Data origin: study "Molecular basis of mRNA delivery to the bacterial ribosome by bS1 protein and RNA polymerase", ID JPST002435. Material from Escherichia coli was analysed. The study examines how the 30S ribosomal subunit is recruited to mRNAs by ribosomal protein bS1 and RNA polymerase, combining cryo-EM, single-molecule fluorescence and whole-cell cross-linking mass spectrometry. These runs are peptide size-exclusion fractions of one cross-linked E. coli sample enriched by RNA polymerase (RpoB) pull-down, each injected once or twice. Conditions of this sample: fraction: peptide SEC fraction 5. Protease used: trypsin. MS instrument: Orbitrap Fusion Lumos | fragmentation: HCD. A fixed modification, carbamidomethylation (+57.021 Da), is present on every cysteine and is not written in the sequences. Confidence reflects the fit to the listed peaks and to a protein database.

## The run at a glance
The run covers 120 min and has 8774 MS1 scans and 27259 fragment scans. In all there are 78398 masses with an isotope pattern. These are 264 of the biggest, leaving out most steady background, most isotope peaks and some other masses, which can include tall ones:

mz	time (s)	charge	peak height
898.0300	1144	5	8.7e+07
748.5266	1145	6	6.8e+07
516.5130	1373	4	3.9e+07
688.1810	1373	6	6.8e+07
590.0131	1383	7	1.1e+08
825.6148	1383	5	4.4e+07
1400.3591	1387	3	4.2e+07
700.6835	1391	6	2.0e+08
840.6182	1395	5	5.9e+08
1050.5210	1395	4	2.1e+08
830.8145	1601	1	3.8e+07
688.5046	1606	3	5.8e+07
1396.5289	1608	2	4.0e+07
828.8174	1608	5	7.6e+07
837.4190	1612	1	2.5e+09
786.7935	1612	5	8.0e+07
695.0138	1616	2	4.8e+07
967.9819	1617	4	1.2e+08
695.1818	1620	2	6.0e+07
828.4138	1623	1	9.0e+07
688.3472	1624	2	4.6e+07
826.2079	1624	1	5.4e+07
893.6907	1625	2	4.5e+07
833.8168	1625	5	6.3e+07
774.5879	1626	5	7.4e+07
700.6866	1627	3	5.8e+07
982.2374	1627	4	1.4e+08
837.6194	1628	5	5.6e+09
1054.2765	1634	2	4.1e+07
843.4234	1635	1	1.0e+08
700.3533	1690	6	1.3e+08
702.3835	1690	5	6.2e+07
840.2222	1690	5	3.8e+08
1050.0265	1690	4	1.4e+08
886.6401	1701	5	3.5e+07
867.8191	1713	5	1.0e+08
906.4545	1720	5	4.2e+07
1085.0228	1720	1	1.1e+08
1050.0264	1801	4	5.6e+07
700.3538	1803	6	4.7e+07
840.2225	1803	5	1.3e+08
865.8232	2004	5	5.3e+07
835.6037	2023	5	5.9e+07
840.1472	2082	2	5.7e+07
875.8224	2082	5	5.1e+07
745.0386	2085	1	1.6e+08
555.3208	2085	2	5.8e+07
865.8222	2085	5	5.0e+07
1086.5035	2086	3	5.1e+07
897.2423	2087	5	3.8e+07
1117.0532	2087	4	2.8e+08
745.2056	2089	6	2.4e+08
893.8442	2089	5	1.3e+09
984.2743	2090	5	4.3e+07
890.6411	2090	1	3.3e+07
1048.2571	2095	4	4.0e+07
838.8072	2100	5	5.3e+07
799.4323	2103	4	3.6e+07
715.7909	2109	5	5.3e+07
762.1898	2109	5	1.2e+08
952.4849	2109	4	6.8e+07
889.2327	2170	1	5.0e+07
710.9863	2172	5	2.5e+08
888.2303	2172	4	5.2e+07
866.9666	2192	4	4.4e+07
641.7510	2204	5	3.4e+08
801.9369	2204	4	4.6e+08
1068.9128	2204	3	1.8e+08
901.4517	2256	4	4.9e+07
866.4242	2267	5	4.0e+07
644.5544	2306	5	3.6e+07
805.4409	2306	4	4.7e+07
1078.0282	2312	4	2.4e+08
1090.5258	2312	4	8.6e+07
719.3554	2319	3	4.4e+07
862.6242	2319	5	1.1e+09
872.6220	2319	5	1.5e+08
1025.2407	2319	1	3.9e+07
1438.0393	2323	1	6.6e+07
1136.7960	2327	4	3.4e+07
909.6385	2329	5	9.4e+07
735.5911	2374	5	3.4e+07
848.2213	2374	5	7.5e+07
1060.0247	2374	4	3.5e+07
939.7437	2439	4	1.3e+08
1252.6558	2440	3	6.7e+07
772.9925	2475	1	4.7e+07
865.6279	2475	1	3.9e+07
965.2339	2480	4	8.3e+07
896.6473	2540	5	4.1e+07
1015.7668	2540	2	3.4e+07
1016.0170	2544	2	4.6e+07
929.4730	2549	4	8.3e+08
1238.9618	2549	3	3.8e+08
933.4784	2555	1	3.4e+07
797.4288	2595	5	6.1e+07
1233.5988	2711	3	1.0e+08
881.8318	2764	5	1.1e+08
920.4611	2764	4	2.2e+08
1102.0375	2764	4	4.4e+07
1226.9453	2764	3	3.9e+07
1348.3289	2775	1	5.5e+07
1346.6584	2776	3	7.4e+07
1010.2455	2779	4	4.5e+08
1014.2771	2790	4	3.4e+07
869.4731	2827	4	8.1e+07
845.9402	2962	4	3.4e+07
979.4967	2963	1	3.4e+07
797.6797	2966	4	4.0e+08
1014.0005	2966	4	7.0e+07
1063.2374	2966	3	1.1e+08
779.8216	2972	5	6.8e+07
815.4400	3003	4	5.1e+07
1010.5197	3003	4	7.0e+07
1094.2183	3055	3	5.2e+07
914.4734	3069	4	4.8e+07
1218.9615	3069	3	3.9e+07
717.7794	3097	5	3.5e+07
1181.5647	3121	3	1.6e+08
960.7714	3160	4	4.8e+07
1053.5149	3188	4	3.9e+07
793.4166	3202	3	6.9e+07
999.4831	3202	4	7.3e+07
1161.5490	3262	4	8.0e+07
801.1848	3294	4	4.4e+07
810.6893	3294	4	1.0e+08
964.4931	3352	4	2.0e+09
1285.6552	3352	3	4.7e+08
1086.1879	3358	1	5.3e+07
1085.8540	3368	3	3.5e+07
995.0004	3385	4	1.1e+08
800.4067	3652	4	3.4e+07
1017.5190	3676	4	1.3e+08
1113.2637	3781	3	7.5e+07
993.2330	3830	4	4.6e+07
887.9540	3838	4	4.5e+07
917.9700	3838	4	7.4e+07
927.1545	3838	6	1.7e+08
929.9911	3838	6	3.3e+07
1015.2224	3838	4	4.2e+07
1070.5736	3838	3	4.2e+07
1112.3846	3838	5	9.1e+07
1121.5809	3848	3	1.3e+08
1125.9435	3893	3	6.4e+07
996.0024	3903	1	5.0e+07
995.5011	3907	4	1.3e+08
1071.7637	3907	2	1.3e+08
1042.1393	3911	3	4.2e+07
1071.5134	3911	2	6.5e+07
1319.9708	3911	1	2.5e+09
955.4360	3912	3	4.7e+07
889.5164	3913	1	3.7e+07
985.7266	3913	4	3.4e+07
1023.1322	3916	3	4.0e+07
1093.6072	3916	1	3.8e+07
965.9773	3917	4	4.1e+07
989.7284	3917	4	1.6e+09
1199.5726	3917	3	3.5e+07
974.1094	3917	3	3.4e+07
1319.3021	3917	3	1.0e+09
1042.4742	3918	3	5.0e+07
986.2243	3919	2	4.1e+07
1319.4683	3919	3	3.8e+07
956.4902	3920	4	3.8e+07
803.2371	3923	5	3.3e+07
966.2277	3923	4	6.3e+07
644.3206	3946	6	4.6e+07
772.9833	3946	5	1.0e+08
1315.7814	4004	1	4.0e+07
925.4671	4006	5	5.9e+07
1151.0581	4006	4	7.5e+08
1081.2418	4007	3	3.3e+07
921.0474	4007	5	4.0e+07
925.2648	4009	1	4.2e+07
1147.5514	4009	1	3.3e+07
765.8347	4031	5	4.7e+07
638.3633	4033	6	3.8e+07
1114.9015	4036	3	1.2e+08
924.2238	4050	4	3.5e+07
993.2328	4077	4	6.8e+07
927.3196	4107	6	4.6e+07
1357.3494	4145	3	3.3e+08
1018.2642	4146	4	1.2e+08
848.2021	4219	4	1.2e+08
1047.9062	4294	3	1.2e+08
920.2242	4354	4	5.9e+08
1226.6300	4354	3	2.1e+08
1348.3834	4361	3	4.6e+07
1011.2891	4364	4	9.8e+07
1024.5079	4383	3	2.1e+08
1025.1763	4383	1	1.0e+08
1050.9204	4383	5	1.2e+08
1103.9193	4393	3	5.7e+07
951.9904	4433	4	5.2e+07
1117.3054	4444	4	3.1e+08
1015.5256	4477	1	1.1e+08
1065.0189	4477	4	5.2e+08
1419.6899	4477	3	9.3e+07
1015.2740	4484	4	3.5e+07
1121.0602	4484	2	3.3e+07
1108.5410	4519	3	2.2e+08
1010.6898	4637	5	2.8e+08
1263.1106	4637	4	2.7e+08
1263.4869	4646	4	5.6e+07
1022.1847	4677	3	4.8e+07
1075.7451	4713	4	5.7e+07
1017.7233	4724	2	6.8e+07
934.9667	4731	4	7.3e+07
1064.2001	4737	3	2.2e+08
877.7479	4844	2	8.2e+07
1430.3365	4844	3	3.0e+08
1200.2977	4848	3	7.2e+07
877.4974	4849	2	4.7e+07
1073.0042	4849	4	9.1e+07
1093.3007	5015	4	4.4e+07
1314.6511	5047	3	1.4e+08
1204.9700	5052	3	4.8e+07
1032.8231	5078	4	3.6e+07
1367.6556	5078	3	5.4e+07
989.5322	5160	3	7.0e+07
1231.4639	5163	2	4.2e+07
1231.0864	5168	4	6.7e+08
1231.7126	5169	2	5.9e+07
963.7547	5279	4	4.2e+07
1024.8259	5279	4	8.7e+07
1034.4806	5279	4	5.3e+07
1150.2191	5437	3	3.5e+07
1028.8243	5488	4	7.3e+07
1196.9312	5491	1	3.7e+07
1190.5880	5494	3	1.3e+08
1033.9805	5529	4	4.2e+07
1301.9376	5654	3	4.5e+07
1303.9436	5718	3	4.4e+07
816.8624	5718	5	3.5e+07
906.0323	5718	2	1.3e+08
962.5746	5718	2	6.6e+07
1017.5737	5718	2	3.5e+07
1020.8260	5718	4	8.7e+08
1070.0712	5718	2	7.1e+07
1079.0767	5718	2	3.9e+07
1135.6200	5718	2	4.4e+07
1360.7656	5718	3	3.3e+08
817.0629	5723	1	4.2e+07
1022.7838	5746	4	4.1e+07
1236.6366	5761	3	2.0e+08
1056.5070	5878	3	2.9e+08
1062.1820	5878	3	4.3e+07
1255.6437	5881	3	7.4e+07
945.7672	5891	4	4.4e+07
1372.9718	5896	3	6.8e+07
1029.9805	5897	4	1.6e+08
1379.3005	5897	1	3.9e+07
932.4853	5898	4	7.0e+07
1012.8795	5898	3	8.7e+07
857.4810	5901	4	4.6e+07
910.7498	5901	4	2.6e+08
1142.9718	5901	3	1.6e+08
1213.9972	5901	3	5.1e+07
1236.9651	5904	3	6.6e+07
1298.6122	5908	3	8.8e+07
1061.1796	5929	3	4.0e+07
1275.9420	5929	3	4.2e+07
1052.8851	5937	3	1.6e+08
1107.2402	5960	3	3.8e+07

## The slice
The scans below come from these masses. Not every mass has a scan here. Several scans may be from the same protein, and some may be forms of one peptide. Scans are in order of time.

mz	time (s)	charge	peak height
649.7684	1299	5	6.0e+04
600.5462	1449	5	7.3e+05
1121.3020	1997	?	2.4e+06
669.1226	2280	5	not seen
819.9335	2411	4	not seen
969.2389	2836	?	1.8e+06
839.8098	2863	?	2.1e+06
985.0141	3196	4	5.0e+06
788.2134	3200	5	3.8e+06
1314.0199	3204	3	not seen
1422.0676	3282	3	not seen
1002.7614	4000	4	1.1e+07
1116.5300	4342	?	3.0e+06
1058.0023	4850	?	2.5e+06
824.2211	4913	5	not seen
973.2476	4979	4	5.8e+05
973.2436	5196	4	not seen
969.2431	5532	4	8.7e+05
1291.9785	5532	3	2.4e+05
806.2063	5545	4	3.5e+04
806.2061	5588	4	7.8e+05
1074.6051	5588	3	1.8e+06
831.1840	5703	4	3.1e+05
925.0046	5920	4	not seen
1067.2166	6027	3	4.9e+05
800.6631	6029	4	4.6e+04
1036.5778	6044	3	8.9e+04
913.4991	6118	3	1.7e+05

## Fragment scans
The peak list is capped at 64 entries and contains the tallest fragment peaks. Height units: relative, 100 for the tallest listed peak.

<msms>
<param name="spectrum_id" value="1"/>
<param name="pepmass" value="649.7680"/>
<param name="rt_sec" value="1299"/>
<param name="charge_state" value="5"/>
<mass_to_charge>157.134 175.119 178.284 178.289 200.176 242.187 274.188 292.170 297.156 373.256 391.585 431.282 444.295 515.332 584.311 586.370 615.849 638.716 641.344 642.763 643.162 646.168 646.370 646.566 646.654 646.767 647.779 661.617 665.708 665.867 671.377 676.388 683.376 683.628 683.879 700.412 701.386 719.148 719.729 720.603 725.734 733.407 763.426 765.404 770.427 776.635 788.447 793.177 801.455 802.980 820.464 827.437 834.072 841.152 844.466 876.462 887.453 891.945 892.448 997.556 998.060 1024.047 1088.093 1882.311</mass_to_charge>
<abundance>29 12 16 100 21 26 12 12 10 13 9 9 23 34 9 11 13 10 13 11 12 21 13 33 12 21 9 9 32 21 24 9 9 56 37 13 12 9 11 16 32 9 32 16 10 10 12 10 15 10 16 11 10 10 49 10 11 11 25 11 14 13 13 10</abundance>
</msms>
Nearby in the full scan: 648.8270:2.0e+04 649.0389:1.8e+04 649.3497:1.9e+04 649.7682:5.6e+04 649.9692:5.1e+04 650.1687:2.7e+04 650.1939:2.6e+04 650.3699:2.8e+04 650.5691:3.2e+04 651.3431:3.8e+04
Potential peptides: {"KIPAHM[Oxidation]IIIASHRPDITTYLLGSNAAAVVR": "90%"}
From: Universal stress protein F (uspF, P0A4P7)
Fragment annotation: y1 at 175.119, b2 at 242.187, y2 at 274.188, y3 at 373.256, y4 at 444.295, y5 at 515.332, y6 at 586.370, prec-H2O(5+) at 646.168, prec-H2O(5+) M+1 at 646.370, prec-H2O(5+) M+2 at 646.566, prec-H2O(5+) M+3 at 646.767, b18(3+) at 671.377, y7 at 700.412, b19(3+) at 725.734, b20(3+) at 763.426, y9-NH3 at 827.437, y9 at 844.466, b18-H2O(2+) at 997.556, b18-H2O(2+) M+1 at 998.060, b19(2+) at 1088.093

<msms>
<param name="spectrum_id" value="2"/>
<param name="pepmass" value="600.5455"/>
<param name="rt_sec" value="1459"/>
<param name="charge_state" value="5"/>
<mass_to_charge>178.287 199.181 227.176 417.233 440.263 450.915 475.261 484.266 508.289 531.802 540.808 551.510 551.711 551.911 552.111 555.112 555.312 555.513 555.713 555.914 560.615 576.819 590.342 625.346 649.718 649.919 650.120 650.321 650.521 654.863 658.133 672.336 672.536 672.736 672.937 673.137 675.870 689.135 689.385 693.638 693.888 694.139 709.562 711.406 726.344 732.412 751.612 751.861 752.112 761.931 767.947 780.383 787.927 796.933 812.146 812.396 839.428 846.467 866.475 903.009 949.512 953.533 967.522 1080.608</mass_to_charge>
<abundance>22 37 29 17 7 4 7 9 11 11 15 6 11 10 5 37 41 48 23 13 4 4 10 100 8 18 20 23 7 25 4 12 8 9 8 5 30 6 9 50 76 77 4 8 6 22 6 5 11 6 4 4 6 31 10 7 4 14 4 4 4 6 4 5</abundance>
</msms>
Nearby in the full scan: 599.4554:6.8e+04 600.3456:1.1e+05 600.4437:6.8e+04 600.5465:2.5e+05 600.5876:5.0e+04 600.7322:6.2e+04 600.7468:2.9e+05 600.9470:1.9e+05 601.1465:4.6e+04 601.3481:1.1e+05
Potential peptides: {"ILPAVDKGDALTLVELTPAQHFTKPPAR": "60%", "ILPAVNKGDALTLVELTPAQHFTKPPAR via the M+1 peak": "30%"}
From: DNA topoisomerase 1 (topA, P06612) (or a close relative), if the peptide is right
Fragment annotation (best match): a2 at 199.181, b2 at 227.176, y11(3+) at 417.233, y4 at 440.263, y12(3+) at 450.915, y26(5+) at 555.312, y26(5+) M+1 at 555.513, y26(5+) M+2 at 555.713, y26(5+) M+3 at 555.914, y10(2+) at 576.819, y11(2+) at 625.346, y12(2+) at 675.870, y13(2+) at 732.412, y14-H2O(2+) at 787.927, y14(2+) at 796.933, y15(2+) at 846.467, y16(2+) at 903.009, y8 at 953.533

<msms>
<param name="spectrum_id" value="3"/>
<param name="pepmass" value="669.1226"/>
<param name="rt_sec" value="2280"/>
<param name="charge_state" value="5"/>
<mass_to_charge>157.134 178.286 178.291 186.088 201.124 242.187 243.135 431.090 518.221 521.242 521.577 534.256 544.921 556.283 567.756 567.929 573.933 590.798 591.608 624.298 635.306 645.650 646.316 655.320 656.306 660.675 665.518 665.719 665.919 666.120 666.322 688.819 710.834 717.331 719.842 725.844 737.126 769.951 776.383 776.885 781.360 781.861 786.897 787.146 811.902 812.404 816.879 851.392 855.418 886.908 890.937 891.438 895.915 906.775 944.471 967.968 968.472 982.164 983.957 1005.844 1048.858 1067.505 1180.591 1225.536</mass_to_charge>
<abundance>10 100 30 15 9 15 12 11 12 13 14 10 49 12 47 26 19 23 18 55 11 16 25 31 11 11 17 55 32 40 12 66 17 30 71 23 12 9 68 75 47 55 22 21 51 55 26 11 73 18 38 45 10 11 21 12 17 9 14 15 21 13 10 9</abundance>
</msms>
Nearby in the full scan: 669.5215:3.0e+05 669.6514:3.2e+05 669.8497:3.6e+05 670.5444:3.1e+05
Potential peptides: {"HMTADAAAHEVIEGQASALEELDDEYLKER": "90%"}
From: Phosphoenolpyruvate-protein phosphotransferase (ptsI, P08839)
Fragment annotation: GQ internal at 186.088, LK internal at 242.187, IE internal at 243.135, b10(2+) at 518.221, b15(3+) at 521.242, b15(3+) M+1 at 521.577, y8(2+) at 534.256, b16(3+) at 544.921, b11(2+) at 567.756, b17(3+) at 573.933, y9(2+) at 590.798, b12(2+) at 624.298, b19(3+) at 635.306, y10-H2O(2+) at 646.316, y10(2+) at 655.320, prec-H2O(5+) at 665.518, prec-NH3(5+) at 665.719, prec-NH3(5+) M+1 at 665.919, prec-NH3(5+) M+2 at 666.120, prec-NH3(5+) M+3 at 666.322, b13(2+) at 688.819, y11-H2O(2+) at 710.834, b14(2+) at 717.331, y11(2+) at 719.842, y12(2+) at 776.383, y12(2+) M+1 at 776.885, b15(2+) at 781.360, b15(2+) M+1 at 781.861, y13(2+) at 811.902, y13(2+) M+1 at 812.404, b16(2+) at 816.879, b17-H2O(2+) at 851.392, y14(2+) at 855.418, b18-H2O(2+) at 886.908, y15(2+) at 890.937, y15(2+) M+1 at 891.438, b18(2+) at 895.915, y8 at 1067.505, y9 at 1180.591

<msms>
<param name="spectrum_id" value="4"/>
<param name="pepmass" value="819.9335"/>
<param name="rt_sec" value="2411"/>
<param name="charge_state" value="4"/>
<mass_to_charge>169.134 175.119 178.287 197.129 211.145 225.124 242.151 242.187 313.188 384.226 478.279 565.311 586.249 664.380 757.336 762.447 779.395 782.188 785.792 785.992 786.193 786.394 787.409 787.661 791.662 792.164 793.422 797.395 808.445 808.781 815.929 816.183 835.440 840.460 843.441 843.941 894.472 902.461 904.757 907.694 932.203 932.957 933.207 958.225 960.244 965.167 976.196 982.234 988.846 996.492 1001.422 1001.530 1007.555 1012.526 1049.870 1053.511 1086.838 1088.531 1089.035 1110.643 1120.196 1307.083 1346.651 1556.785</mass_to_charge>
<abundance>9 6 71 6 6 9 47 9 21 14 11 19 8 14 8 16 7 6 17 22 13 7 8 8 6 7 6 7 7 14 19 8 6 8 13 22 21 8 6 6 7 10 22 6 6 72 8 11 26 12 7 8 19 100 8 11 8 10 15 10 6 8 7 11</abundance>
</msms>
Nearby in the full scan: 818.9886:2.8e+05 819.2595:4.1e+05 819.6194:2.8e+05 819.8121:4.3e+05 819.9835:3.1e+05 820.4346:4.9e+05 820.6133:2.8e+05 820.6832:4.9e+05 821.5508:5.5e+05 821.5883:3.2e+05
Potential peptides: {"LQAAPEEDLRPTLTGKPLSEEVQEVLEER": "90%"}
From: Shikimate kinase 2 (aroL, P0A6E3)
Fragment annotation: y1 at 175.119, b2-NH3 at 225.124, b2 at 242.151, b3 at 313.188, b4 at 384.226, y28(4+) at 791.662, y21(3+) at 808.445, y21(3+) M+1 at 808.781, y7 at 902.461, y25(3+) at 965.167, y26(3+) at 988.846, y8 at 1001.530, y27(3+) at 1012.526, y11 at 1346.651, y13 at 1556.785

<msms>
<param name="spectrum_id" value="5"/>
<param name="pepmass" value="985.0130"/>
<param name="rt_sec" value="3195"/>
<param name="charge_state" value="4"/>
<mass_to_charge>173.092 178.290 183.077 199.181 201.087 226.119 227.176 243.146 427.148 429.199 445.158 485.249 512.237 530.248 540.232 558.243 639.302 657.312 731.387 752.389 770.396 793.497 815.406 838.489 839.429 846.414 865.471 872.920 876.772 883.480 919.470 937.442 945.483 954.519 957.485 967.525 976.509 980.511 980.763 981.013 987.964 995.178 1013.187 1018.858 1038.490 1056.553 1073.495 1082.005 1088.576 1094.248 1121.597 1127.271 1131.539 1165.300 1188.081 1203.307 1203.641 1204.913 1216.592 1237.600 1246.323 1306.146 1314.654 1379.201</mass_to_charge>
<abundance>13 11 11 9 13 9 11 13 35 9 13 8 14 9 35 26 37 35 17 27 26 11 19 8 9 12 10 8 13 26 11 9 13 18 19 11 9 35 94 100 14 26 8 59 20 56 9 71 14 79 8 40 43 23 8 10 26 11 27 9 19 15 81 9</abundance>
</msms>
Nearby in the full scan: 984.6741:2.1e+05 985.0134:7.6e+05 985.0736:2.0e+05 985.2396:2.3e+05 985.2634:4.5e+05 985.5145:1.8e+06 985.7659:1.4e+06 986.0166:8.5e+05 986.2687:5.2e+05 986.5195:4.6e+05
Potential peptides: {"EAEDLVLIALNKPVGIVSTTEDGERDNIVDFVNHSK": "99%"}
From: Dual-specificity RNA pseudouridine synthase RluF (rluF, Q8X4L9)
Fragment annotation: a2 at 173.092, b2-H2O at 183.077, LI-CO internal at 199.181, b2 at 201.087, LI internal at 227.176, NK internal at 243.146, b4-H2O at 427.148, AEDL internal at 429.199, b4 at 445.158, y4 at 485.249, a5 at 530.248, b5-H2O at 540.232, b5 at 558.243, b6-H2O at 639.302, b6 at 657.312, y6 at 731.387, b7-H2O at 752.389, b7 at 770.396, y14(2+) at 815.406, b16(2+) at 838.489, y7 at 846.414, b8-H2O at 865.471, y15(2+) at 872.920, y24(3+) at 876.772, b8 at 883.480, y25(3+) at 919.470, y16(2+) at 937.442, y8 at 945.483, b9 at 954.519, y26(3+) at 957.485, prec-H2O(4+) at 980.511, prec-NH3(4+) at 980.763, prec-NH3(4+) M+1 at 981.013, y17(2+) at 987.964, y27(3+) at 995.178, y28(3+) at 1018.858, y18(2+) at 1038.490, y29(3+) at 1056.553, y19-NH3(2+) at 1073.495, y19(2+) at 1082.005, y30(3+) at 1094.248, y31(3+) at 1127.271, y20(2+) at 1131.539, y21(2+) at 1188.081, y33(3+) at 1203.307, y33(3+) M+1 at 1203.641, y22(2+) at 1216.592, y34(3+) at 1246.323, y24-NH3(2+) at 1306.146, y24(2+) at 1314.654

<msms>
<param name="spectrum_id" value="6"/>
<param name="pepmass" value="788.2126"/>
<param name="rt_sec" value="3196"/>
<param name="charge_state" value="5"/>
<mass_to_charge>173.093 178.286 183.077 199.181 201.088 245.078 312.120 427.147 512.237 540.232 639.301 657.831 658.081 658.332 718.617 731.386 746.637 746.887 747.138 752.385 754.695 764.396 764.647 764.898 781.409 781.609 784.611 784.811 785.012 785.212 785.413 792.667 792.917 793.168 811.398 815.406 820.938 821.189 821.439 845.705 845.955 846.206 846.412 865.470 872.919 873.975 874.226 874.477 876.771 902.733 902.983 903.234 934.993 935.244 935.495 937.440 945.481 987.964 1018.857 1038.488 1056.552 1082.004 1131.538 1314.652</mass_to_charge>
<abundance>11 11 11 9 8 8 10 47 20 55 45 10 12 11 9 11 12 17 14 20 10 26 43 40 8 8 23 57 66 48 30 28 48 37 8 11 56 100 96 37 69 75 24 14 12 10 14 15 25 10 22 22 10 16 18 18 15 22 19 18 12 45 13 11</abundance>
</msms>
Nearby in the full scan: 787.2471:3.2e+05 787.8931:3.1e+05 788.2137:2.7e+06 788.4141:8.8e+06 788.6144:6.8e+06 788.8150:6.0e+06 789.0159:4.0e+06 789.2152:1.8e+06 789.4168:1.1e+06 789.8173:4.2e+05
The same neutral mass as scan 5, in a different charge state and at about the same time. The peaks in common include scan 5's y17(2+), y18(2+), y19(2+), y20(2+), y24(2+), y24(3+), y28(3+) and y29(3+).
Potential peptides: {"EAEDLVLIALNKPVGIVSTTEDGERDNIVDFVNHSK": "90%"}
From: Dual-specificity RNA pseudouridine synthase RluF (rluF, Q8X4L9)
Fragment annotation: a2 at 173.093, b2-H2O at 183.077, b2 at 201.088, b3-H2O at 312.120, b4-H2O at 427.147, b5-H2O at 540.232, b6-H2O at 639.301, y6 at 731.386, b7-H2O at 752.385, y20(3+) at 754.695, prec-H2O(5+) at 784.611, prec-NH3(5+) at 784.811, prec-NH3(5+) M+1 at 785.012, prec-NH3(5+) M+2 at 785.212, prec-NH3(5+) M+3 at 785.413, y22(3+) at 811.398, y14(2+) at 815.406, y7 at 846.412, b8-H2O at 865.470, y15(2+) at 872.919, y24(3+) at 876.771, y16(2+) at 937.440, y8 at 945.481, y17(2+) at 987.964, y28(3+) at 1018.857, y18(2+) at 1038.488, y29(3+) at 1056.552, y19(2+) at 1082.004, y20(2+) at 1131.538, y24(2+) at 1314.652

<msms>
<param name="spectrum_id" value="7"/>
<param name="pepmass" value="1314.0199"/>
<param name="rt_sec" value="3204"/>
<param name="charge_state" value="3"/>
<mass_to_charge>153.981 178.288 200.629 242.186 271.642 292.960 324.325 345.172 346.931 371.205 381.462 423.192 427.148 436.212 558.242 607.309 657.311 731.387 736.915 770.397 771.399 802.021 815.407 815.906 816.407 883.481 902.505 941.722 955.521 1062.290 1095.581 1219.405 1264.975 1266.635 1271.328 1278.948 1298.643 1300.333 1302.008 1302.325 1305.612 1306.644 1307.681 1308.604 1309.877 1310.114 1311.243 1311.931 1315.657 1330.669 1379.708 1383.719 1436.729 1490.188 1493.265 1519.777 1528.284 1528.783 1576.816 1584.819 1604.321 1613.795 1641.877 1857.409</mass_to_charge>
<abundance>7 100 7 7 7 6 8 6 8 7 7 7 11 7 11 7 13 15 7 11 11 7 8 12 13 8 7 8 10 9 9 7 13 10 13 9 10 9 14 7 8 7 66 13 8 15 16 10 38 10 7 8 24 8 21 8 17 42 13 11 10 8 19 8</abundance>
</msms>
Potential peptides: {"EAEDLVLIALN[Deamidated]KPVGIVSTTEDGERDNIVDFVNHSK via the M+2 peak": "45%", "EAEDLVLIALNKPVGIVSTTEDGERDN[Deamidated]IVDFVNHSK via the M+2 peak": "10%"}
From: Dual-specificity RNA pseudouridine synthase RluF (rluF, Q8X4L9), if the peptide is right
Fragment annotation (best match): y3 at 371.205, b4-H2O at 427.148, b5 at 558.242, b6 at 657.311, y6 at 731.387, b7 at 770.397, b7 M+1 at 771.399, y14(2+) at 815.407, y14(2+) M+1 at 815.906, y14(2+) M+2 at 816.407, b8 at 883.481, prec-NH3(3+) at 1307.681, b26(2+) at 1383.719, y28-NH3(2+) at 1519.777, y28(2+) at 1528.284, y28(2+) M+1 at 1528.783, y29(2+) at 1584.819, b30(2+) at 1604.321

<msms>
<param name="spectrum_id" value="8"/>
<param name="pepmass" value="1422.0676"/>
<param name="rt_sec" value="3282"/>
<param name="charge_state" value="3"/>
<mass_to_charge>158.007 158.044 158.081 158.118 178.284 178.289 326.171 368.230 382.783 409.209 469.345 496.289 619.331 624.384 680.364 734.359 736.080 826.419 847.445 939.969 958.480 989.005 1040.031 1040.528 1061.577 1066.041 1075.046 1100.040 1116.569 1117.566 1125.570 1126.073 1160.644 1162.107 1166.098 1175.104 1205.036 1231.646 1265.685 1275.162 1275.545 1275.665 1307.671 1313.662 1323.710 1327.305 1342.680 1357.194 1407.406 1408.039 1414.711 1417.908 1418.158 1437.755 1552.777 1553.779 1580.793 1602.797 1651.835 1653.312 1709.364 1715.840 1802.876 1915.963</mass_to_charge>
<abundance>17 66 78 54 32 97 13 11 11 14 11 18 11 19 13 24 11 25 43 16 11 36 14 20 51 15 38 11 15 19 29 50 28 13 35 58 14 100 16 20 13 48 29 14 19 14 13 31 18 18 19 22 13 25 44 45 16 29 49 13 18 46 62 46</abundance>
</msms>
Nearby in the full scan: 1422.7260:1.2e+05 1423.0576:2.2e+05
Potential peptides: {"GAKPAAKPQETSVADEAPEVTATVISYDNYVTILDEETLK": "90%"}
From: DNA polymerase I (polA, P00582)
Fragment annotation: PEV internal at 326.171, AKPA internal at 368.230, b6 at 496.289, y5 at 619.331, b7 at 624.384, y6 at 734.359, b17(2+) at 826.419, y7 at 847.445, y16(2+) at 958.480, b20(2+) at 989.005, y9 at 1061.577, b22-H2O(2+) at 1066.041, b22(2+) at 1075.046, b23-H2O(2+) at 1116.569, b23(2+) at 1125.570, b23(2+) M+1 at 1126.073, y10 at 1160.644, b24-H2O(2+) at 1166.098, b24(2+) at 1175.104, b25(2+) at 1231.646, b13 at 1265.685, b26(2+) at 1275.162, b26(2+) M+1 at 1275.665, y11 at 1323.710, y24(2+) at 1342.680, y12 at 1437.755, y13 at 1552.777, y13 M+1 at 1553.779, b16 at 1580.793, b17 at 1651.835, b33(2+) at 1709.364, y14 at 1715.840, y15 at 1802.876, y16 at 1915.963

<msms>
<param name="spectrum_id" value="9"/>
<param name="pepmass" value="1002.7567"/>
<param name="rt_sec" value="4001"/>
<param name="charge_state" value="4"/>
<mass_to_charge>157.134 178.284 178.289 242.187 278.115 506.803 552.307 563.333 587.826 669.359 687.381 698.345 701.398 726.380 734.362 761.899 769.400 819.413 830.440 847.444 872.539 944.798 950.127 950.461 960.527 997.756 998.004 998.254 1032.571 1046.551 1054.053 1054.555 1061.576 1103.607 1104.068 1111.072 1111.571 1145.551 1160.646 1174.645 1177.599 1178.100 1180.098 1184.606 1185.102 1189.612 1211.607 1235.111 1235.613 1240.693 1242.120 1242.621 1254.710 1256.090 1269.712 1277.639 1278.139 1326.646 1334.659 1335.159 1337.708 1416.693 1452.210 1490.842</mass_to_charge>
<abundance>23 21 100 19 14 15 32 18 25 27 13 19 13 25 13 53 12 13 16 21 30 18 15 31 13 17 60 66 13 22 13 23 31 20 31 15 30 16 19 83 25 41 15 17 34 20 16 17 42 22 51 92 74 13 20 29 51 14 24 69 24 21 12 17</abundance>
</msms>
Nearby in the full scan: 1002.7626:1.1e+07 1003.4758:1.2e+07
Compared with scan 8, the neutral mass is about 256.18 Da lighter. Shared peaks include scan 8's y6, y7, y9 and y10.
Potential peptides: {"PAAKPQETSVADEAPEVTATVISYDNYVTILDEETLK": "60%"}
From: DNA polymerase I (polA, P00582), if the peptide is right
Fragment annotation: y2-H2O at 242.187, b14(2+) at 698.345, y6 at 734.362, y7 at 847.444, y8 at 960.527, prec-H2O(4+) at 998.254, y9 at 1061.576, y10 at 1160.646, b12-H2O at 1177.599

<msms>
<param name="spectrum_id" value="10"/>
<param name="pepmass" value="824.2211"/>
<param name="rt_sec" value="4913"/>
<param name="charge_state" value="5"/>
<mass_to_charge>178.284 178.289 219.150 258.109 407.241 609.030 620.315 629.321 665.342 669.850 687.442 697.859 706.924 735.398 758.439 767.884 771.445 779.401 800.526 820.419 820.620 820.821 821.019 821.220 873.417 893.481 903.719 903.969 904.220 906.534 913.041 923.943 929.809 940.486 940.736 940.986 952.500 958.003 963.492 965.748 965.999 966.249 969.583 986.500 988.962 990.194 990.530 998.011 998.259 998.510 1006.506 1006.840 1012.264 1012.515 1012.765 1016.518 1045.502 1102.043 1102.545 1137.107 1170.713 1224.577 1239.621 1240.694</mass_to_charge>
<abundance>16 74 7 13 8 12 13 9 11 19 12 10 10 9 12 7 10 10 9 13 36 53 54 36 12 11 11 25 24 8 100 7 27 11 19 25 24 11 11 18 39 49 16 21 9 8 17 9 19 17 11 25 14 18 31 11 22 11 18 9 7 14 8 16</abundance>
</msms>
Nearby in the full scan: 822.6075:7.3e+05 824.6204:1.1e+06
Potential peptides: {"AGETFGEEKEAIFEGHIMLLEDEELEQEIIALIKDK": "90%"}
From: Phosphoenolpyruvate-protein phosphotransferase (ptsI, P08839)
Fragment annotation: b3 at 258.109, y6 at 687.442, y12(2+) at 706.924, y13(2+) at 771.445, y7 at 800.526, prec-H2O(5+) at 820.620, prec-NH3(5+) at 820.821, prec-NH3(5+) M+1 at 821.019, prec-NH3(5+) M+2 at 821.220, y15(2+) at 893.481, y24(3+) at 952.500, y16(2+) at 958.003, b18(2+) at 988.962, y25(3+) at 990.194, y25(3+) M+1 at 990.530, b19(2+) at 1045.502, b20(2+) at 1102.043, b20(2+) M+1 at 1102.545, y10 at 1170.713

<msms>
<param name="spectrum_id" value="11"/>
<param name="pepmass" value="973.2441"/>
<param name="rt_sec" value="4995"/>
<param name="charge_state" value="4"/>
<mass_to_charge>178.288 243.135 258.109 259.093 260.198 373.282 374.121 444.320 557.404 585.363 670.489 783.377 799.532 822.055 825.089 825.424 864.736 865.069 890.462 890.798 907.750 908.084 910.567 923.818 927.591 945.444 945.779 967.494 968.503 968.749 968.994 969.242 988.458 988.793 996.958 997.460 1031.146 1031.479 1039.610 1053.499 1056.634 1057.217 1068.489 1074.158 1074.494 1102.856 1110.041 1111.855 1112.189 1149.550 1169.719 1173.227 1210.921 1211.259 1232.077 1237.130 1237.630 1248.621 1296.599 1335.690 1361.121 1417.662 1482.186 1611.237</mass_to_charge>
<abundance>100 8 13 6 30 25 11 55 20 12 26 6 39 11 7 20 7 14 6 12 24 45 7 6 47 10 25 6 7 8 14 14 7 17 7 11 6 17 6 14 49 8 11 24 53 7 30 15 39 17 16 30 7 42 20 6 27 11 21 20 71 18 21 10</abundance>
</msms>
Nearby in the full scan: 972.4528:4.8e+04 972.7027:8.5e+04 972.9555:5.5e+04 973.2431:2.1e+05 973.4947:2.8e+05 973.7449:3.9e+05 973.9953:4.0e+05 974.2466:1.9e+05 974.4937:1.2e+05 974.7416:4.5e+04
Potential peptides: {"AGETFGEEKEAIFEGHIM[Oxidation]LLEDEELEQEIIALIK": "99%"}
From: Phosphoenolpyruvate-protein phosphotransferase (ptsI, P08839)
Fragment annotation: LE internal at 243.135, b3 at 258.109, EE internal at 259.093, y2 at 260.198, y3 at 373.282, EDE internal at 374.121, y4 at 444.320, y5 at 557.404, y10(2+) at 585.363, y6 at 670.489, b21(3+) at 783.377, y7 at 799.532, b23(3+) at 864.736, b23(3+) M+1 at 865.069, b24(3+) at 907.750, b24(3+) M+1 at 908.084, y8-NH3 at 910.567, y8 at 927.591, b25(3+) at 945.444, b25(3+) M+1 at 945.779, b26(3+) at 988.458, b26(3+) M+1 at 988.793, b18(2+) at 996.958, b18(2+) M+1 at 997.460, b27(3+) at 1031.146, b27(3+) M+1 at 1031.479, y9-NH3 at 1039.610, b19(2+) at 1053.499, y9 at 1056.634, b28(3+) at 1074.158, b28(3+) M+1 at 1074.494, b20(2+) at 1110.041, b29(3+) at 1111.855, b29(3+) M+1 at 1112.189, b30(3+) at 1149.550, y10 at 1169.719, b31(3+) at 1173.227, b32(3+) at 1210.921, b22(2+) at 1232.077, b33(3+) at 1248.621, b23(2+) at 1296.599, b24(2+) at 1361.121, b25(2+) at 1417.662, b26(2+) at 1482.186

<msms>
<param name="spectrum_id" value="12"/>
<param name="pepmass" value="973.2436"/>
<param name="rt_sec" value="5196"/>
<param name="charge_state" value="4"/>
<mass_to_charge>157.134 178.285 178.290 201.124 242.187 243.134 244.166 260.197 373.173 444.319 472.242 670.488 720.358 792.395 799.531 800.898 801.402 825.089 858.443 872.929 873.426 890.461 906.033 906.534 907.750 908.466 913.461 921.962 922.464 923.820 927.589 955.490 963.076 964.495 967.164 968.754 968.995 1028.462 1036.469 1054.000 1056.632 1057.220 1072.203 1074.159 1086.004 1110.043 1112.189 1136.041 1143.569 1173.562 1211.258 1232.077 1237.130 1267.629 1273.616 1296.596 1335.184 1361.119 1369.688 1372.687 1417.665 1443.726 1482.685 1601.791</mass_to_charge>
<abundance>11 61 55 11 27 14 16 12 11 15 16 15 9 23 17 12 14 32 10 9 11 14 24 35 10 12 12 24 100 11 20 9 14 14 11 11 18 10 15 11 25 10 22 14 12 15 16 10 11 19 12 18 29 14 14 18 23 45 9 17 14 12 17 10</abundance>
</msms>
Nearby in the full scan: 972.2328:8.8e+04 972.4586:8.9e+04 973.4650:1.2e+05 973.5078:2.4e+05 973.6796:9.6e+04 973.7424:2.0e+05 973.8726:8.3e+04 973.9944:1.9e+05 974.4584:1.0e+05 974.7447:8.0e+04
The same precursor as scan 11, but 3 min later. The peaks in common include that scan's b25(2+), b28(3+), y2, y4, y6, y7, y8 and y9.
Potential peptides: {"AGETFGEEKEAIFEGHIM[Oxidation]LLEDEELEQEIIALIK": "90%"}
From: Phosphoenolpyruvate-protein phosphotransferase (ptsI, P08839)
Fragment annotation: y2-H2O at 242.187, y2 at 260.197, y4 at 444.319, y6 at 670.488, y7 at 799.531, b24(3+) at 907.750, y8 at 927.589, y9 at 1056.632, b28(3+) at 1074.159, b20(2+) at 1110.043, b22(2+) at 1232.077, b23(2+) at 1296.596, b24(2+) at 1361.119, b25(2+) at 1417.665

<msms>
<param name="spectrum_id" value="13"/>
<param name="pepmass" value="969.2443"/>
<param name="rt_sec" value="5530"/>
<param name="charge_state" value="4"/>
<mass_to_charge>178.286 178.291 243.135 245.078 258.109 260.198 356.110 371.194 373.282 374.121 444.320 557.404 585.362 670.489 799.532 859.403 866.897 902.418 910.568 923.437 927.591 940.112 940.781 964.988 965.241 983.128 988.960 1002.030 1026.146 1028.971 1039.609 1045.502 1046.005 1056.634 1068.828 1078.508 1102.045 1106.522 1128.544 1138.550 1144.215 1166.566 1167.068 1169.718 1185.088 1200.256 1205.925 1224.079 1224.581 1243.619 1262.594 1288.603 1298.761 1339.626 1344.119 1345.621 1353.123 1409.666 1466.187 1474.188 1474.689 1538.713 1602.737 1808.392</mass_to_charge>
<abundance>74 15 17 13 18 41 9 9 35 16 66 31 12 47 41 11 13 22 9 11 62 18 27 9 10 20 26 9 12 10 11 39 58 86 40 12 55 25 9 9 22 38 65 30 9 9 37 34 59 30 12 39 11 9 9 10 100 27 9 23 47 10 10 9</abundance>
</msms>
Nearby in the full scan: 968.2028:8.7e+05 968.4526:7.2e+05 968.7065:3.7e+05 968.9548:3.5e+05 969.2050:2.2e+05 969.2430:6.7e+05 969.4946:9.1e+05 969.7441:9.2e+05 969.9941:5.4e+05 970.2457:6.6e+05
Relative to scan 12, this peptide measures about 16.00 Da lighter. Shared peaks include that scan's y2, y4, y6, y7, y8 and y9. Moved by the same mass, divided by the ion's charge: scan 12's b20(2+) to 1102.045, b22(2+) to 1224.079, b23(2+) to 1288.603, b24(2+) to 1353.123, b24(3+) to 902.418.
Potential peptides: {"AGETFGEEKEAIFEGHIMLLEDEELEQEIIALIK": "99%"}
From: Phosphoenolpyruvate-protein phosphotransferase (ptsI, P08839)
Fragment annotation: LE internal at 243.135, ED internal at 245.078, b3 at 258.109, y2 at 260.198, EDE-H2O internal at 356.110, LEQ internal at 371.194, y3 at 373.282, EDE internal at 374.121, y4 at 444.320, y5 at 557.404, y10(2+) at 585.362, y6 at 670.489, y7 at 799.532, b23(3+) at 859.403, b16(2+) at 866.897, b24(3+) at 902.418, y8-NH3 at 910.568, b17(2+) at 923.437, y8 at 927.591, b25(3+) at 940.112, prec-NH3(4+) at 964.988, prec-NH3(4+) M+1 at 965.241, b26(3+) at 983.128, b18(2+) at 988.960, y9-NH3 at 1039.609, b19(2+) at 1045.502, b19(2+) M+1 at 1046.005, y9 at 1056.634, b28(3+) at 1068.828, b20(2+) at 1102.045, b29(3+) at 1106.522, b30(3+) at 1144.215, b21(2+) at 1166.566, b21(2+) M+1 at 1167.068, y10 at 1169.718, b22(2+) at 1224.079, b22(2+) M+1 at 1224.581, b12 at 1262.594, b23(2+) at 1288.603, y11 at 1298.761, b24-H2O(2+) at 1344.119, b24(2+) at 1353.123, b13 at 1409.666, b26(2+) at 1474.188, b26(2+) M+1 at 1474.689, b14 at 1538.713, b28(2+) at 1602.737

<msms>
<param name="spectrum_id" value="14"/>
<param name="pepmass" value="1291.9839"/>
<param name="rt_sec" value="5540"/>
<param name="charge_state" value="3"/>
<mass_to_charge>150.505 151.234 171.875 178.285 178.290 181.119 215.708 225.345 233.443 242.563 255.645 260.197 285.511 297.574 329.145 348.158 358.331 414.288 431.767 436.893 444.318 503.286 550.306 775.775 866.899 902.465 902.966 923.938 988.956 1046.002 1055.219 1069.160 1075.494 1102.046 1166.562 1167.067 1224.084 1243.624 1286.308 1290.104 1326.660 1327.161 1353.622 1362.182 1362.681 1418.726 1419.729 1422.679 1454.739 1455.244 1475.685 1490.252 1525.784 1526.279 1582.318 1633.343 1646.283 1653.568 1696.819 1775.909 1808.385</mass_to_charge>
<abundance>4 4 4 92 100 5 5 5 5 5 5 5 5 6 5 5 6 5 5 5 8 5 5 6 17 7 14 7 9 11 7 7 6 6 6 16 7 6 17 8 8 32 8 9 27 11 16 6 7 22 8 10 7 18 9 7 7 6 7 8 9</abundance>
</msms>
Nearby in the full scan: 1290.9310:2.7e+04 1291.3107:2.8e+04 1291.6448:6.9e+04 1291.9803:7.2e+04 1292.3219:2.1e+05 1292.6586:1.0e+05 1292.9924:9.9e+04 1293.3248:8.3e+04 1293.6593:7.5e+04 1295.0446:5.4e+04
Same neutral mass as scan 13, at another charge and at about the same time. The peaks in common include that scan's b16(2+), b18(2+), b20(2+), b21(2+), b22(2+), y2 and y4.
Potential peptides: {"AGETFGEEKEAIFEGHIMLLEDEELEQEIIALIK": "60%"}
From: Phosphoenolpyruvate-protein phosphotransferase (ptsI, P08839), if the peptide is right
Fragment annotation: y2 at 260.197, y4 at 444.318, b16(2+) at 866.899, b18(2+) at 988.956, b20(2+) at 1102.046, b21(2+) at 1166.562, b21(2+) M+1 at 1167.067, b22(2+) at 1224.084, prec-NH3(3+) at 1286.308, y25-NH3(2+) at 1454.739, y25-NH3(2+) M+1 at 1455.244, y13-NH3 at 1525.784

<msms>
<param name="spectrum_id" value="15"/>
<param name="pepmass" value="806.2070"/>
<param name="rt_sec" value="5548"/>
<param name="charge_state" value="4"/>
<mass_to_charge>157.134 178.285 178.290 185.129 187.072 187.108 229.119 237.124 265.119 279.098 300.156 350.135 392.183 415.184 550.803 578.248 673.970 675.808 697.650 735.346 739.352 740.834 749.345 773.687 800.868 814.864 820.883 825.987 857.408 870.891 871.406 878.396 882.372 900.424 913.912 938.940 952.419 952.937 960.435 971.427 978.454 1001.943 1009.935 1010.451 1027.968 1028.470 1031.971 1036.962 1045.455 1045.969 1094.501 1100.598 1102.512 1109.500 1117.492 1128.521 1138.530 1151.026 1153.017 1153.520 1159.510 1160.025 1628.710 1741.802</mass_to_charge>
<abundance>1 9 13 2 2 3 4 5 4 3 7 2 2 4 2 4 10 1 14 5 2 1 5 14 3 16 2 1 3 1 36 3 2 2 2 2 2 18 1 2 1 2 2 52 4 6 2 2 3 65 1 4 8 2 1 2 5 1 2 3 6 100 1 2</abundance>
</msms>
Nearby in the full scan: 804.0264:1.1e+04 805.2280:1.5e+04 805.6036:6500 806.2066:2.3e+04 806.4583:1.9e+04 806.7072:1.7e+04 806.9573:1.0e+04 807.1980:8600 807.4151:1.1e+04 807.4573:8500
Potential peptides: not identified

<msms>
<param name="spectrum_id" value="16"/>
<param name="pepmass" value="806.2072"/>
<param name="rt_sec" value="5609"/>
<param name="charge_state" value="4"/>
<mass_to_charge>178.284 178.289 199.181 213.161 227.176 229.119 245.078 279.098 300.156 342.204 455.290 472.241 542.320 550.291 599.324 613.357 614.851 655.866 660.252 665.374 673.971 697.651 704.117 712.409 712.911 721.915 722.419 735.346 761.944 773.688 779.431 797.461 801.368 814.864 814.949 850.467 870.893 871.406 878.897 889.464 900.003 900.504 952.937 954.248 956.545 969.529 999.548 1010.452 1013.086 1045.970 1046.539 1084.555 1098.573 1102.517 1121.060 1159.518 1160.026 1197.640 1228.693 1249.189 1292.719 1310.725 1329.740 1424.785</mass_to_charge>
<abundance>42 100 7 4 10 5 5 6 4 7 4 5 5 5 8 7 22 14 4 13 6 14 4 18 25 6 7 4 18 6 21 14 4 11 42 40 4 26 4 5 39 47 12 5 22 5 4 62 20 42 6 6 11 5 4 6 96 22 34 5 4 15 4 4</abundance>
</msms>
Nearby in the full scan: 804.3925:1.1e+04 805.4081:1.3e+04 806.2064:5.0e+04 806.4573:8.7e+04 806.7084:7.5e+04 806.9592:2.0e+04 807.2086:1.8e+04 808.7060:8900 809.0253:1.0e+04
Potential peptides: {"IIDLSAIQDEVILVAADLTPSETAQLNLKK": "99%"}
From: Phosphoenolpyruvate-protein phosphotransferase (ptsI, P08839)
Fragment annotation: a2 at 199.181, b2 at 227.176, ADL internal at 300.156, b3 at 342.204, b4 at 455.290, b5 at 542.320, b6 at 613.357, y11(2+) at 614.851, y12(2+) at 665.374, y13-H2O(2+) at 712.911, y13(2+) at 721.915, y13(2+) M+1 at 722.419, y14(2+) at 779.431, y15(2+) at 814.949, y16(2+) at 850.467, y17(2+) at 900.003, y17(2+) M+1 at 900.504, y18(2+) at 956.545, b9 at 969.529, y19(2+) at 1013.086, b10 at 1098.573, b11 at 1197.640, y11 at 1228.693, b12-H2O at 1292.719, b12 at 1310.725, y12 at 1329.740

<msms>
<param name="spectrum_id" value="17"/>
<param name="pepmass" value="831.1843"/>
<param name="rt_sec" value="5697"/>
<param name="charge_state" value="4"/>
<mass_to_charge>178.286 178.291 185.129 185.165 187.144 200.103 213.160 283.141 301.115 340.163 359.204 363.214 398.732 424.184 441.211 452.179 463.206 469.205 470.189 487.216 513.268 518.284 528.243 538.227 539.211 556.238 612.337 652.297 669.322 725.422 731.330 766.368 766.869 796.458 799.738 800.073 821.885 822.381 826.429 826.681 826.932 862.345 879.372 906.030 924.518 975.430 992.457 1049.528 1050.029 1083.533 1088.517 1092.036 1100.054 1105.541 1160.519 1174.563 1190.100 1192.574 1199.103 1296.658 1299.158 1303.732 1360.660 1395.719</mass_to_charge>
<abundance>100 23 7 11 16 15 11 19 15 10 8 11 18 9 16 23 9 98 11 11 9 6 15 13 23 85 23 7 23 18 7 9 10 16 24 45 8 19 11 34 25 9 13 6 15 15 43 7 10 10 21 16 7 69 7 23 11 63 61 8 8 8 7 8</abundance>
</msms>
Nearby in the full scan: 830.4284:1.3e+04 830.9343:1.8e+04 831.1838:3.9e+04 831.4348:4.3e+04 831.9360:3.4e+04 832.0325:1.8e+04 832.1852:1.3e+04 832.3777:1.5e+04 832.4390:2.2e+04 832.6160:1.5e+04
Potential peptides: {"VLAEQALAQPTTDELM[Oxidation]TLVNKFIEEKTIC": "60%"}
From: Phosphoenolpyruvate-protein phosphotransferase (ptsI, P08839), if the peptide is right
Fragment annotation: a2 at 185.165, b2 at 213.160, b6 at 612.337, b7 at 725.422, b8 at 796.458, y20(3+) at 800.073, prec-H2O(4+) at 826.681, prec-NH3(4+) at 826.932, b9 at 924.518, y17(2+) at 1050.029, y18-NH3(2+) at 1092.036, y22(2+) at 1299.158

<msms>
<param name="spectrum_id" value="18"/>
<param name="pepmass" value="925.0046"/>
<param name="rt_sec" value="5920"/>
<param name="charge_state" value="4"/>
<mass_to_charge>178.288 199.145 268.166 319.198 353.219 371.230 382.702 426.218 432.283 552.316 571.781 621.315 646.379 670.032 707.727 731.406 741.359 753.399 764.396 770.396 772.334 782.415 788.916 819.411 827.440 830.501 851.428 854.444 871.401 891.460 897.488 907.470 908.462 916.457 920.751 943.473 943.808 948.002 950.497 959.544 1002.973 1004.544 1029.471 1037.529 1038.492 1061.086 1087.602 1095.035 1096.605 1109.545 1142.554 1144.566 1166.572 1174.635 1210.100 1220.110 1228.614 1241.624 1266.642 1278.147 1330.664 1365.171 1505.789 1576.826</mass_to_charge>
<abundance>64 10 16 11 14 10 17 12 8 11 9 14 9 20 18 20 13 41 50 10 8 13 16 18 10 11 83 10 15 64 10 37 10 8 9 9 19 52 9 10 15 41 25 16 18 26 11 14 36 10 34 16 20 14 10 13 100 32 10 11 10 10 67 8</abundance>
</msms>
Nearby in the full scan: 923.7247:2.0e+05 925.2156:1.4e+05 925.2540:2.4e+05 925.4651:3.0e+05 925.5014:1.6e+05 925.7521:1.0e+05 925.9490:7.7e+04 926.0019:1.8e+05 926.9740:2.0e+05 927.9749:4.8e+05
Potential peptides: {"[Gln->pyro-Glu]-QSPLALWQAHYVKDKLMASHPGLVVELVPMVTR": "60%"}
From: Porphobilinogen deaminase (hemC, Q8XAP3), if the peptide is right
Fragment annotation: y20(3+) at 731.406, b13(2+) at 753.399, b8 at 907.470, prec-NH3(4+) at 920.751, y20-H2O(2+) at 1087.602, y20(2+) at 1096.605, b20(2+) at 1144.566, b23(2+) at 1278.147, b13 at 1505.789

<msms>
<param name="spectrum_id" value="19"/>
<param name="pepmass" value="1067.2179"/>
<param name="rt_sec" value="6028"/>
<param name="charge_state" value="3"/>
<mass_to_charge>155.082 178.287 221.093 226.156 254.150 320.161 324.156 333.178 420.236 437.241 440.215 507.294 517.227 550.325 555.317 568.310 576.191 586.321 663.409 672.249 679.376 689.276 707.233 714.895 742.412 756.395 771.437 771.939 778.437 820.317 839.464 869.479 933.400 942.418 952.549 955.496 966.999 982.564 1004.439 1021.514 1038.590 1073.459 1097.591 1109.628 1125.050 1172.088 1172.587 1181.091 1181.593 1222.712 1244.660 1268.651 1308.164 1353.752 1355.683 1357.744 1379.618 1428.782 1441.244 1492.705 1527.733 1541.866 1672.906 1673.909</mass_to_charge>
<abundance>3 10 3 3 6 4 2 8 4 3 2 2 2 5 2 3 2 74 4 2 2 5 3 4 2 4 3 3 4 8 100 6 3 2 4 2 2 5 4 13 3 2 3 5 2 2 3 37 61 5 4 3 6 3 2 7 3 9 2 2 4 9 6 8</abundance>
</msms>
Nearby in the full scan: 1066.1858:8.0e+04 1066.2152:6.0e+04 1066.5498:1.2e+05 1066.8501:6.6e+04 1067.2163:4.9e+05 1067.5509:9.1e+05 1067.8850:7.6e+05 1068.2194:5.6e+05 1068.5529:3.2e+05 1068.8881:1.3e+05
Potential peptides: {"YGVPPELIIDFLALMGDSSDNIPGVPGVGEK": "99%"}
From: DNA polymerase I (polA, P00582)
Fragment annotation: PG internal at 155.082, b2 at 221.093, GVP internal at 254.150, b3 at 320.161, PPE internal at 324.156, y3 at 333.178, y9(2+) at 420.236, PPEL internal at 437.241, DNIP internal at 440.215, PGVPGV internal at 507.294, PPELI internal at 550.325, y6-H2O at 568.310, y6 at 586.321, PPELII internal at 663.409, y8 at 742.412, b7 at 756.395, y9 at 839.464, b8 at 869.479, y10 at 952.549, b9 at 982.564, b10 at 1097.591, b11 at 1244.660, y13 at 1268.651, y14 at 1355.683, b12 at 1357.744, b13 at 1428.782, y16 at 1527.733, b14 at 1541.866, b15 at 1672.906, b15 M+1 at 1673.909

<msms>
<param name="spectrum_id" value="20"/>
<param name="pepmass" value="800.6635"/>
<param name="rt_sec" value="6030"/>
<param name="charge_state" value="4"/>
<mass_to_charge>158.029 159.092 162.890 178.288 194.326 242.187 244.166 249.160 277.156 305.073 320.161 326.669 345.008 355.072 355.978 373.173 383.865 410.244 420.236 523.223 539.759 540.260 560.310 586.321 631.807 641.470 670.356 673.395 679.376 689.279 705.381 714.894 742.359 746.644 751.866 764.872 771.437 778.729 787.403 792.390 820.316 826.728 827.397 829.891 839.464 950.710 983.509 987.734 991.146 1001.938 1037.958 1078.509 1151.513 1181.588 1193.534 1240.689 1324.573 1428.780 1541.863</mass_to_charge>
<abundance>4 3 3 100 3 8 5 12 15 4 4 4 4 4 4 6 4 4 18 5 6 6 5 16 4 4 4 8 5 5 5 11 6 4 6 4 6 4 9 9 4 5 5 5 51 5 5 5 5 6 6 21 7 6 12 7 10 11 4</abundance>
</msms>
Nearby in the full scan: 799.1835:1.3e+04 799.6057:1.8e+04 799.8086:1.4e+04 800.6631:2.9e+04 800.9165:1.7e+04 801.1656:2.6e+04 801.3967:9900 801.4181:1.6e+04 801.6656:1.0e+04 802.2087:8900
The same neutral mass as scan 19, in a different charge state and at about the same time. Recurring here: that scan's b3, b13, b14, y6, y9 and y9(2+).
Potential peptides: {"YGVPPELIIDFLALMGDSSDNIPGVPGVGEK": "60%"}
From: DNA polymerase I (polA, P00582), if the peptide is right
Fragment annotation: b3 at 320.161, y9(2+) at 420.236, y6 at 586.321, y17(2+) at 829.891, y9 at 839.464, b13 at 1428.780, b14 at 1541.863

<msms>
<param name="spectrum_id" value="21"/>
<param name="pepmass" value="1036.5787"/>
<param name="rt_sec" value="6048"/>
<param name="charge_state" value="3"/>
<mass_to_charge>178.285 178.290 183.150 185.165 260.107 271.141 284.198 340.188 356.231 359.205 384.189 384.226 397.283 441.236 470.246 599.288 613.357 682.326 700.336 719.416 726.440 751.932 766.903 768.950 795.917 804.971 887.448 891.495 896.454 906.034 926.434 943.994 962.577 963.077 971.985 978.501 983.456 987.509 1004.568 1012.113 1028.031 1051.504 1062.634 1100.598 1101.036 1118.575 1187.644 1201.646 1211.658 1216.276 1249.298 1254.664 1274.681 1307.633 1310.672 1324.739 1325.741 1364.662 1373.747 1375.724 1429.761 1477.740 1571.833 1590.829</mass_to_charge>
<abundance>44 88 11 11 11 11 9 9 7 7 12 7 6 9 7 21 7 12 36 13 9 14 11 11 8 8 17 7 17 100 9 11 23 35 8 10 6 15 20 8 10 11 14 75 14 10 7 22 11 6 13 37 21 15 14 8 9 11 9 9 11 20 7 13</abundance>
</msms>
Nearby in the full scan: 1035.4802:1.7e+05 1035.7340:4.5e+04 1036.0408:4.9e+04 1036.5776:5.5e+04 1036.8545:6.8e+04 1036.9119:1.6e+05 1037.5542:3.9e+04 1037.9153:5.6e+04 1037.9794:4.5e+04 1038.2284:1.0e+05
Potential peptides: no confident match

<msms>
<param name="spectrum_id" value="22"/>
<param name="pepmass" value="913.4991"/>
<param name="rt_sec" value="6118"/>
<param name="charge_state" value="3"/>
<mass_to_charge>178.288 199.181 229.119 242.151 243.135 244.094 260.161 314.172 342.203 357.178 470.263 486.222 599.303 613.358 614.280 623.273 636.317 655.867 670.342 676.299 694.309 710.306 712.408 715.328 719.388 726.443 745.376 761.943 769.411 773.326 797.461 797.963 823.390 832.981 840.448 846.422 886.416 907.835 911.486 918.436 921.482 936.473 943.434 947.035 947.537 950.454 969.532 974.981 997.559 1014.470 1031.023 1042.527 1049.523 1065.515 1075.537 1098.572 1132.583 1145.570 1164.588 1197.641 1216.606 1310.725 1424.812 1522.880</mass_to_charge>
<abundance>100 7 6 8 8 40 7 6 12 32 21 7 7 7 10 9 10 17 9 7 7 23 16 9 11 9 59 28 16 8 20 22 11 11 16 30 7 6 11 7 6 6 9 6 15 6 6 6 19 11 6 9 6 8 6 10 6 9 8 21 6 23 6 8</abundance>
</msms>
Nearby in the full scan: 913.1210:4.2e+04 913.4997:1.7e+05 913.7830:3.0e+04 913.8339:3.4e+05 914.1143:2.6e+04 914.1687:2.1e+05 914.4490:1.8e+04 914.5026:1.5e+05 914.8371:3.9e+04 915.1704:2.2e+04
Relative to scan 16, this peptide measures about 483.32 Da lighter. Recurring here: scan 16's b3, b6, b9, b10, b11 and b12. Moved by the same mass: scan 16's y11 to 745.376 (y7 here), y12 to 846.422 (y8 here).
Potential peptides: {"IIDLSAIQDEVILVAADLTPSETAQL": "90%"}
From: Phosphoenolpyruvate-protein phosphotransferase (ptsI, P08839)
Fragment annotation: a2 at 199.181, y2-H2O at 242.151, y2-NH3 at 243.135, y2 at 260.161, y3-NH3 at 314.172, b3 at 342.203, IQD internal at 357.178, IQDE internal at 486.222, b6 at 613.358, PSETAQ internal at 614.280, b7 at 726.443, y7 at 745.376, y8 at 846.422, b9 at 969.532, b10 at 1098.572, y11 at 1145.570, b11 at 1197.641, y12 at 1216.606, b12 at 1310.725, b14 at 1522.880

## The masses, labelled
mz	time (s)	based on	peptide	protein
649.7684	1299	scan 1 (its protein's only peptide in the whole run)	KIPAHM[Oxidation]IIIASHRPDITTYLLGSNAAAVVR	uspF (rests on one peptide)
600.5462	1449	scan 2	ILPAVDKGDALTLVELTPAQHFTKPPAR (uncertain)	topA (or a close relative), if the peptide is right
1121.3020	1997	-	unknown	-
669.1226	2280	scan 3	HMTADAAAHEVIEGQASALEELDDEYLKER	ptsI
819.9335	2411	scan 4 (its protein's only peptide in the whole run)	LQAAPEEDLRPTLTGKPLSEEVQEVLEER	aroL (rests on one peptide)
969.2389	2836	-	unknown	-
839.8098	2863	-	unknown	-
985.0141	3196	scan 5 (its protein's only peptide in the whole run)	EAEDLVLIALNKPVGIVSTTEDGERDNIVDFVNHSK	rluF (rests on one peptide)
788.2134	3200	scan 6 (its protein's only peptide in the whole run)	EAEDLVLIALNKPVGIVSTTEDGERDNIVDFVNHSK	rluF (rests on one peptide)
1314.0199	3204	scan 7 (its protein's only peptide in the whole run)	EAEDLVLIALN[Deamidated]KPVGIVSTTEDGERDNIVDFVNHSK via the M+2 peak (only a guess)	rluF, if the peptide is right (rests on one peptide)
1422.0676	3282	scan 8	GAKPAAKPQETSVADEAPEVTATVISYDNYVTILDEETLK	polA
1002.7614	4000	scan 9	PAAKPQETSVADEAPEVTATVISYDNYVTILDEETLK (uncertain)	polA, if the peptide is right
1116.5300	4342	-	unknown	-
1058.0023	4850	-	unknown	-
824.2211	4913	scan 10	AGETFGEEKEAIFEGHIMLLEDEELEQEIIALIKDK	ptsI
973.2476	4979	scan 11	AGETFGEEKEAIFEGHIM[Oxidation]LLEDEELEQEIIALIK	ptsI
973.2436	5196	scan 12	AGETFGEEKEAIFEGHIM[Oxidation]LLEDEELEQEIIALIK	ptsI
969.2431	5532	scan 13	AGETFGEEKEAIFEGHIMLLEDEELEQEIIALIK	ptsI
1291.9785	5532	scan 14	AGETFGEEKEAIFEGHIMLLEDEELEQEIIALIK (uncertain)	ptsI, if the peptide is right
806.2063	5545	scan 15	unknown	-
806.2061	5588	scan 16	IIDLSAIQDEVILVAADLTPSETAQLNLKK	ptsI
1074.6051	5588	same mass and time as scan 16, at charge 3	IIDLSAIQDEVILVAADLTPSETAQLNLKK	ptsI
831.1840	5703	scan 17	VLAEQALAQPTTDELM[Oxidation]TLVNKFIEEKTIC (uncertain)	ptsI, if the peptide is right
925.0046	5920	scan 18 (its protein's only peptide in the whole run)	[Gln->pyro-Glu]-QSPLALWQAHYVKDKLMASHPGLVVELVPMVTR (uncertain)	hemC, if the peptide is right (rests on one peptide)
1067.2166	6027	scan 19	YGVPPELIIDFLALMGDSSDNIPGVPGVGEK	polA
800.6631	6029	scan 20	YGVPPELIIDFLALMGDSSDNIPGVPGVGEK (uncertain)	polA, if the peptide is right
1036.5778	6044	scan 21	unknown	-
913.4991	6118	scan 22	IIDLSAIQDEVILVAADLTPSETAQL	ptsI

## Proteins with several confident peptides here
- Scans 3, 10, 11, 12, 13, 16 and 22: 5 peptides of Phosphoenolpyruvate-protein phosphotransferase (ptsI, P08839). These scans cover residues 61-126 and 146-175 of its 575 residues. Scans 14 and 17 may belong here too.
- Scans 8 and 19: 2 peptides of DNA polymerase I (polA, P00582). These scans cover residues 169-199 and 301-340 of its 928 residues. Scans 9 and 20 may belong here too.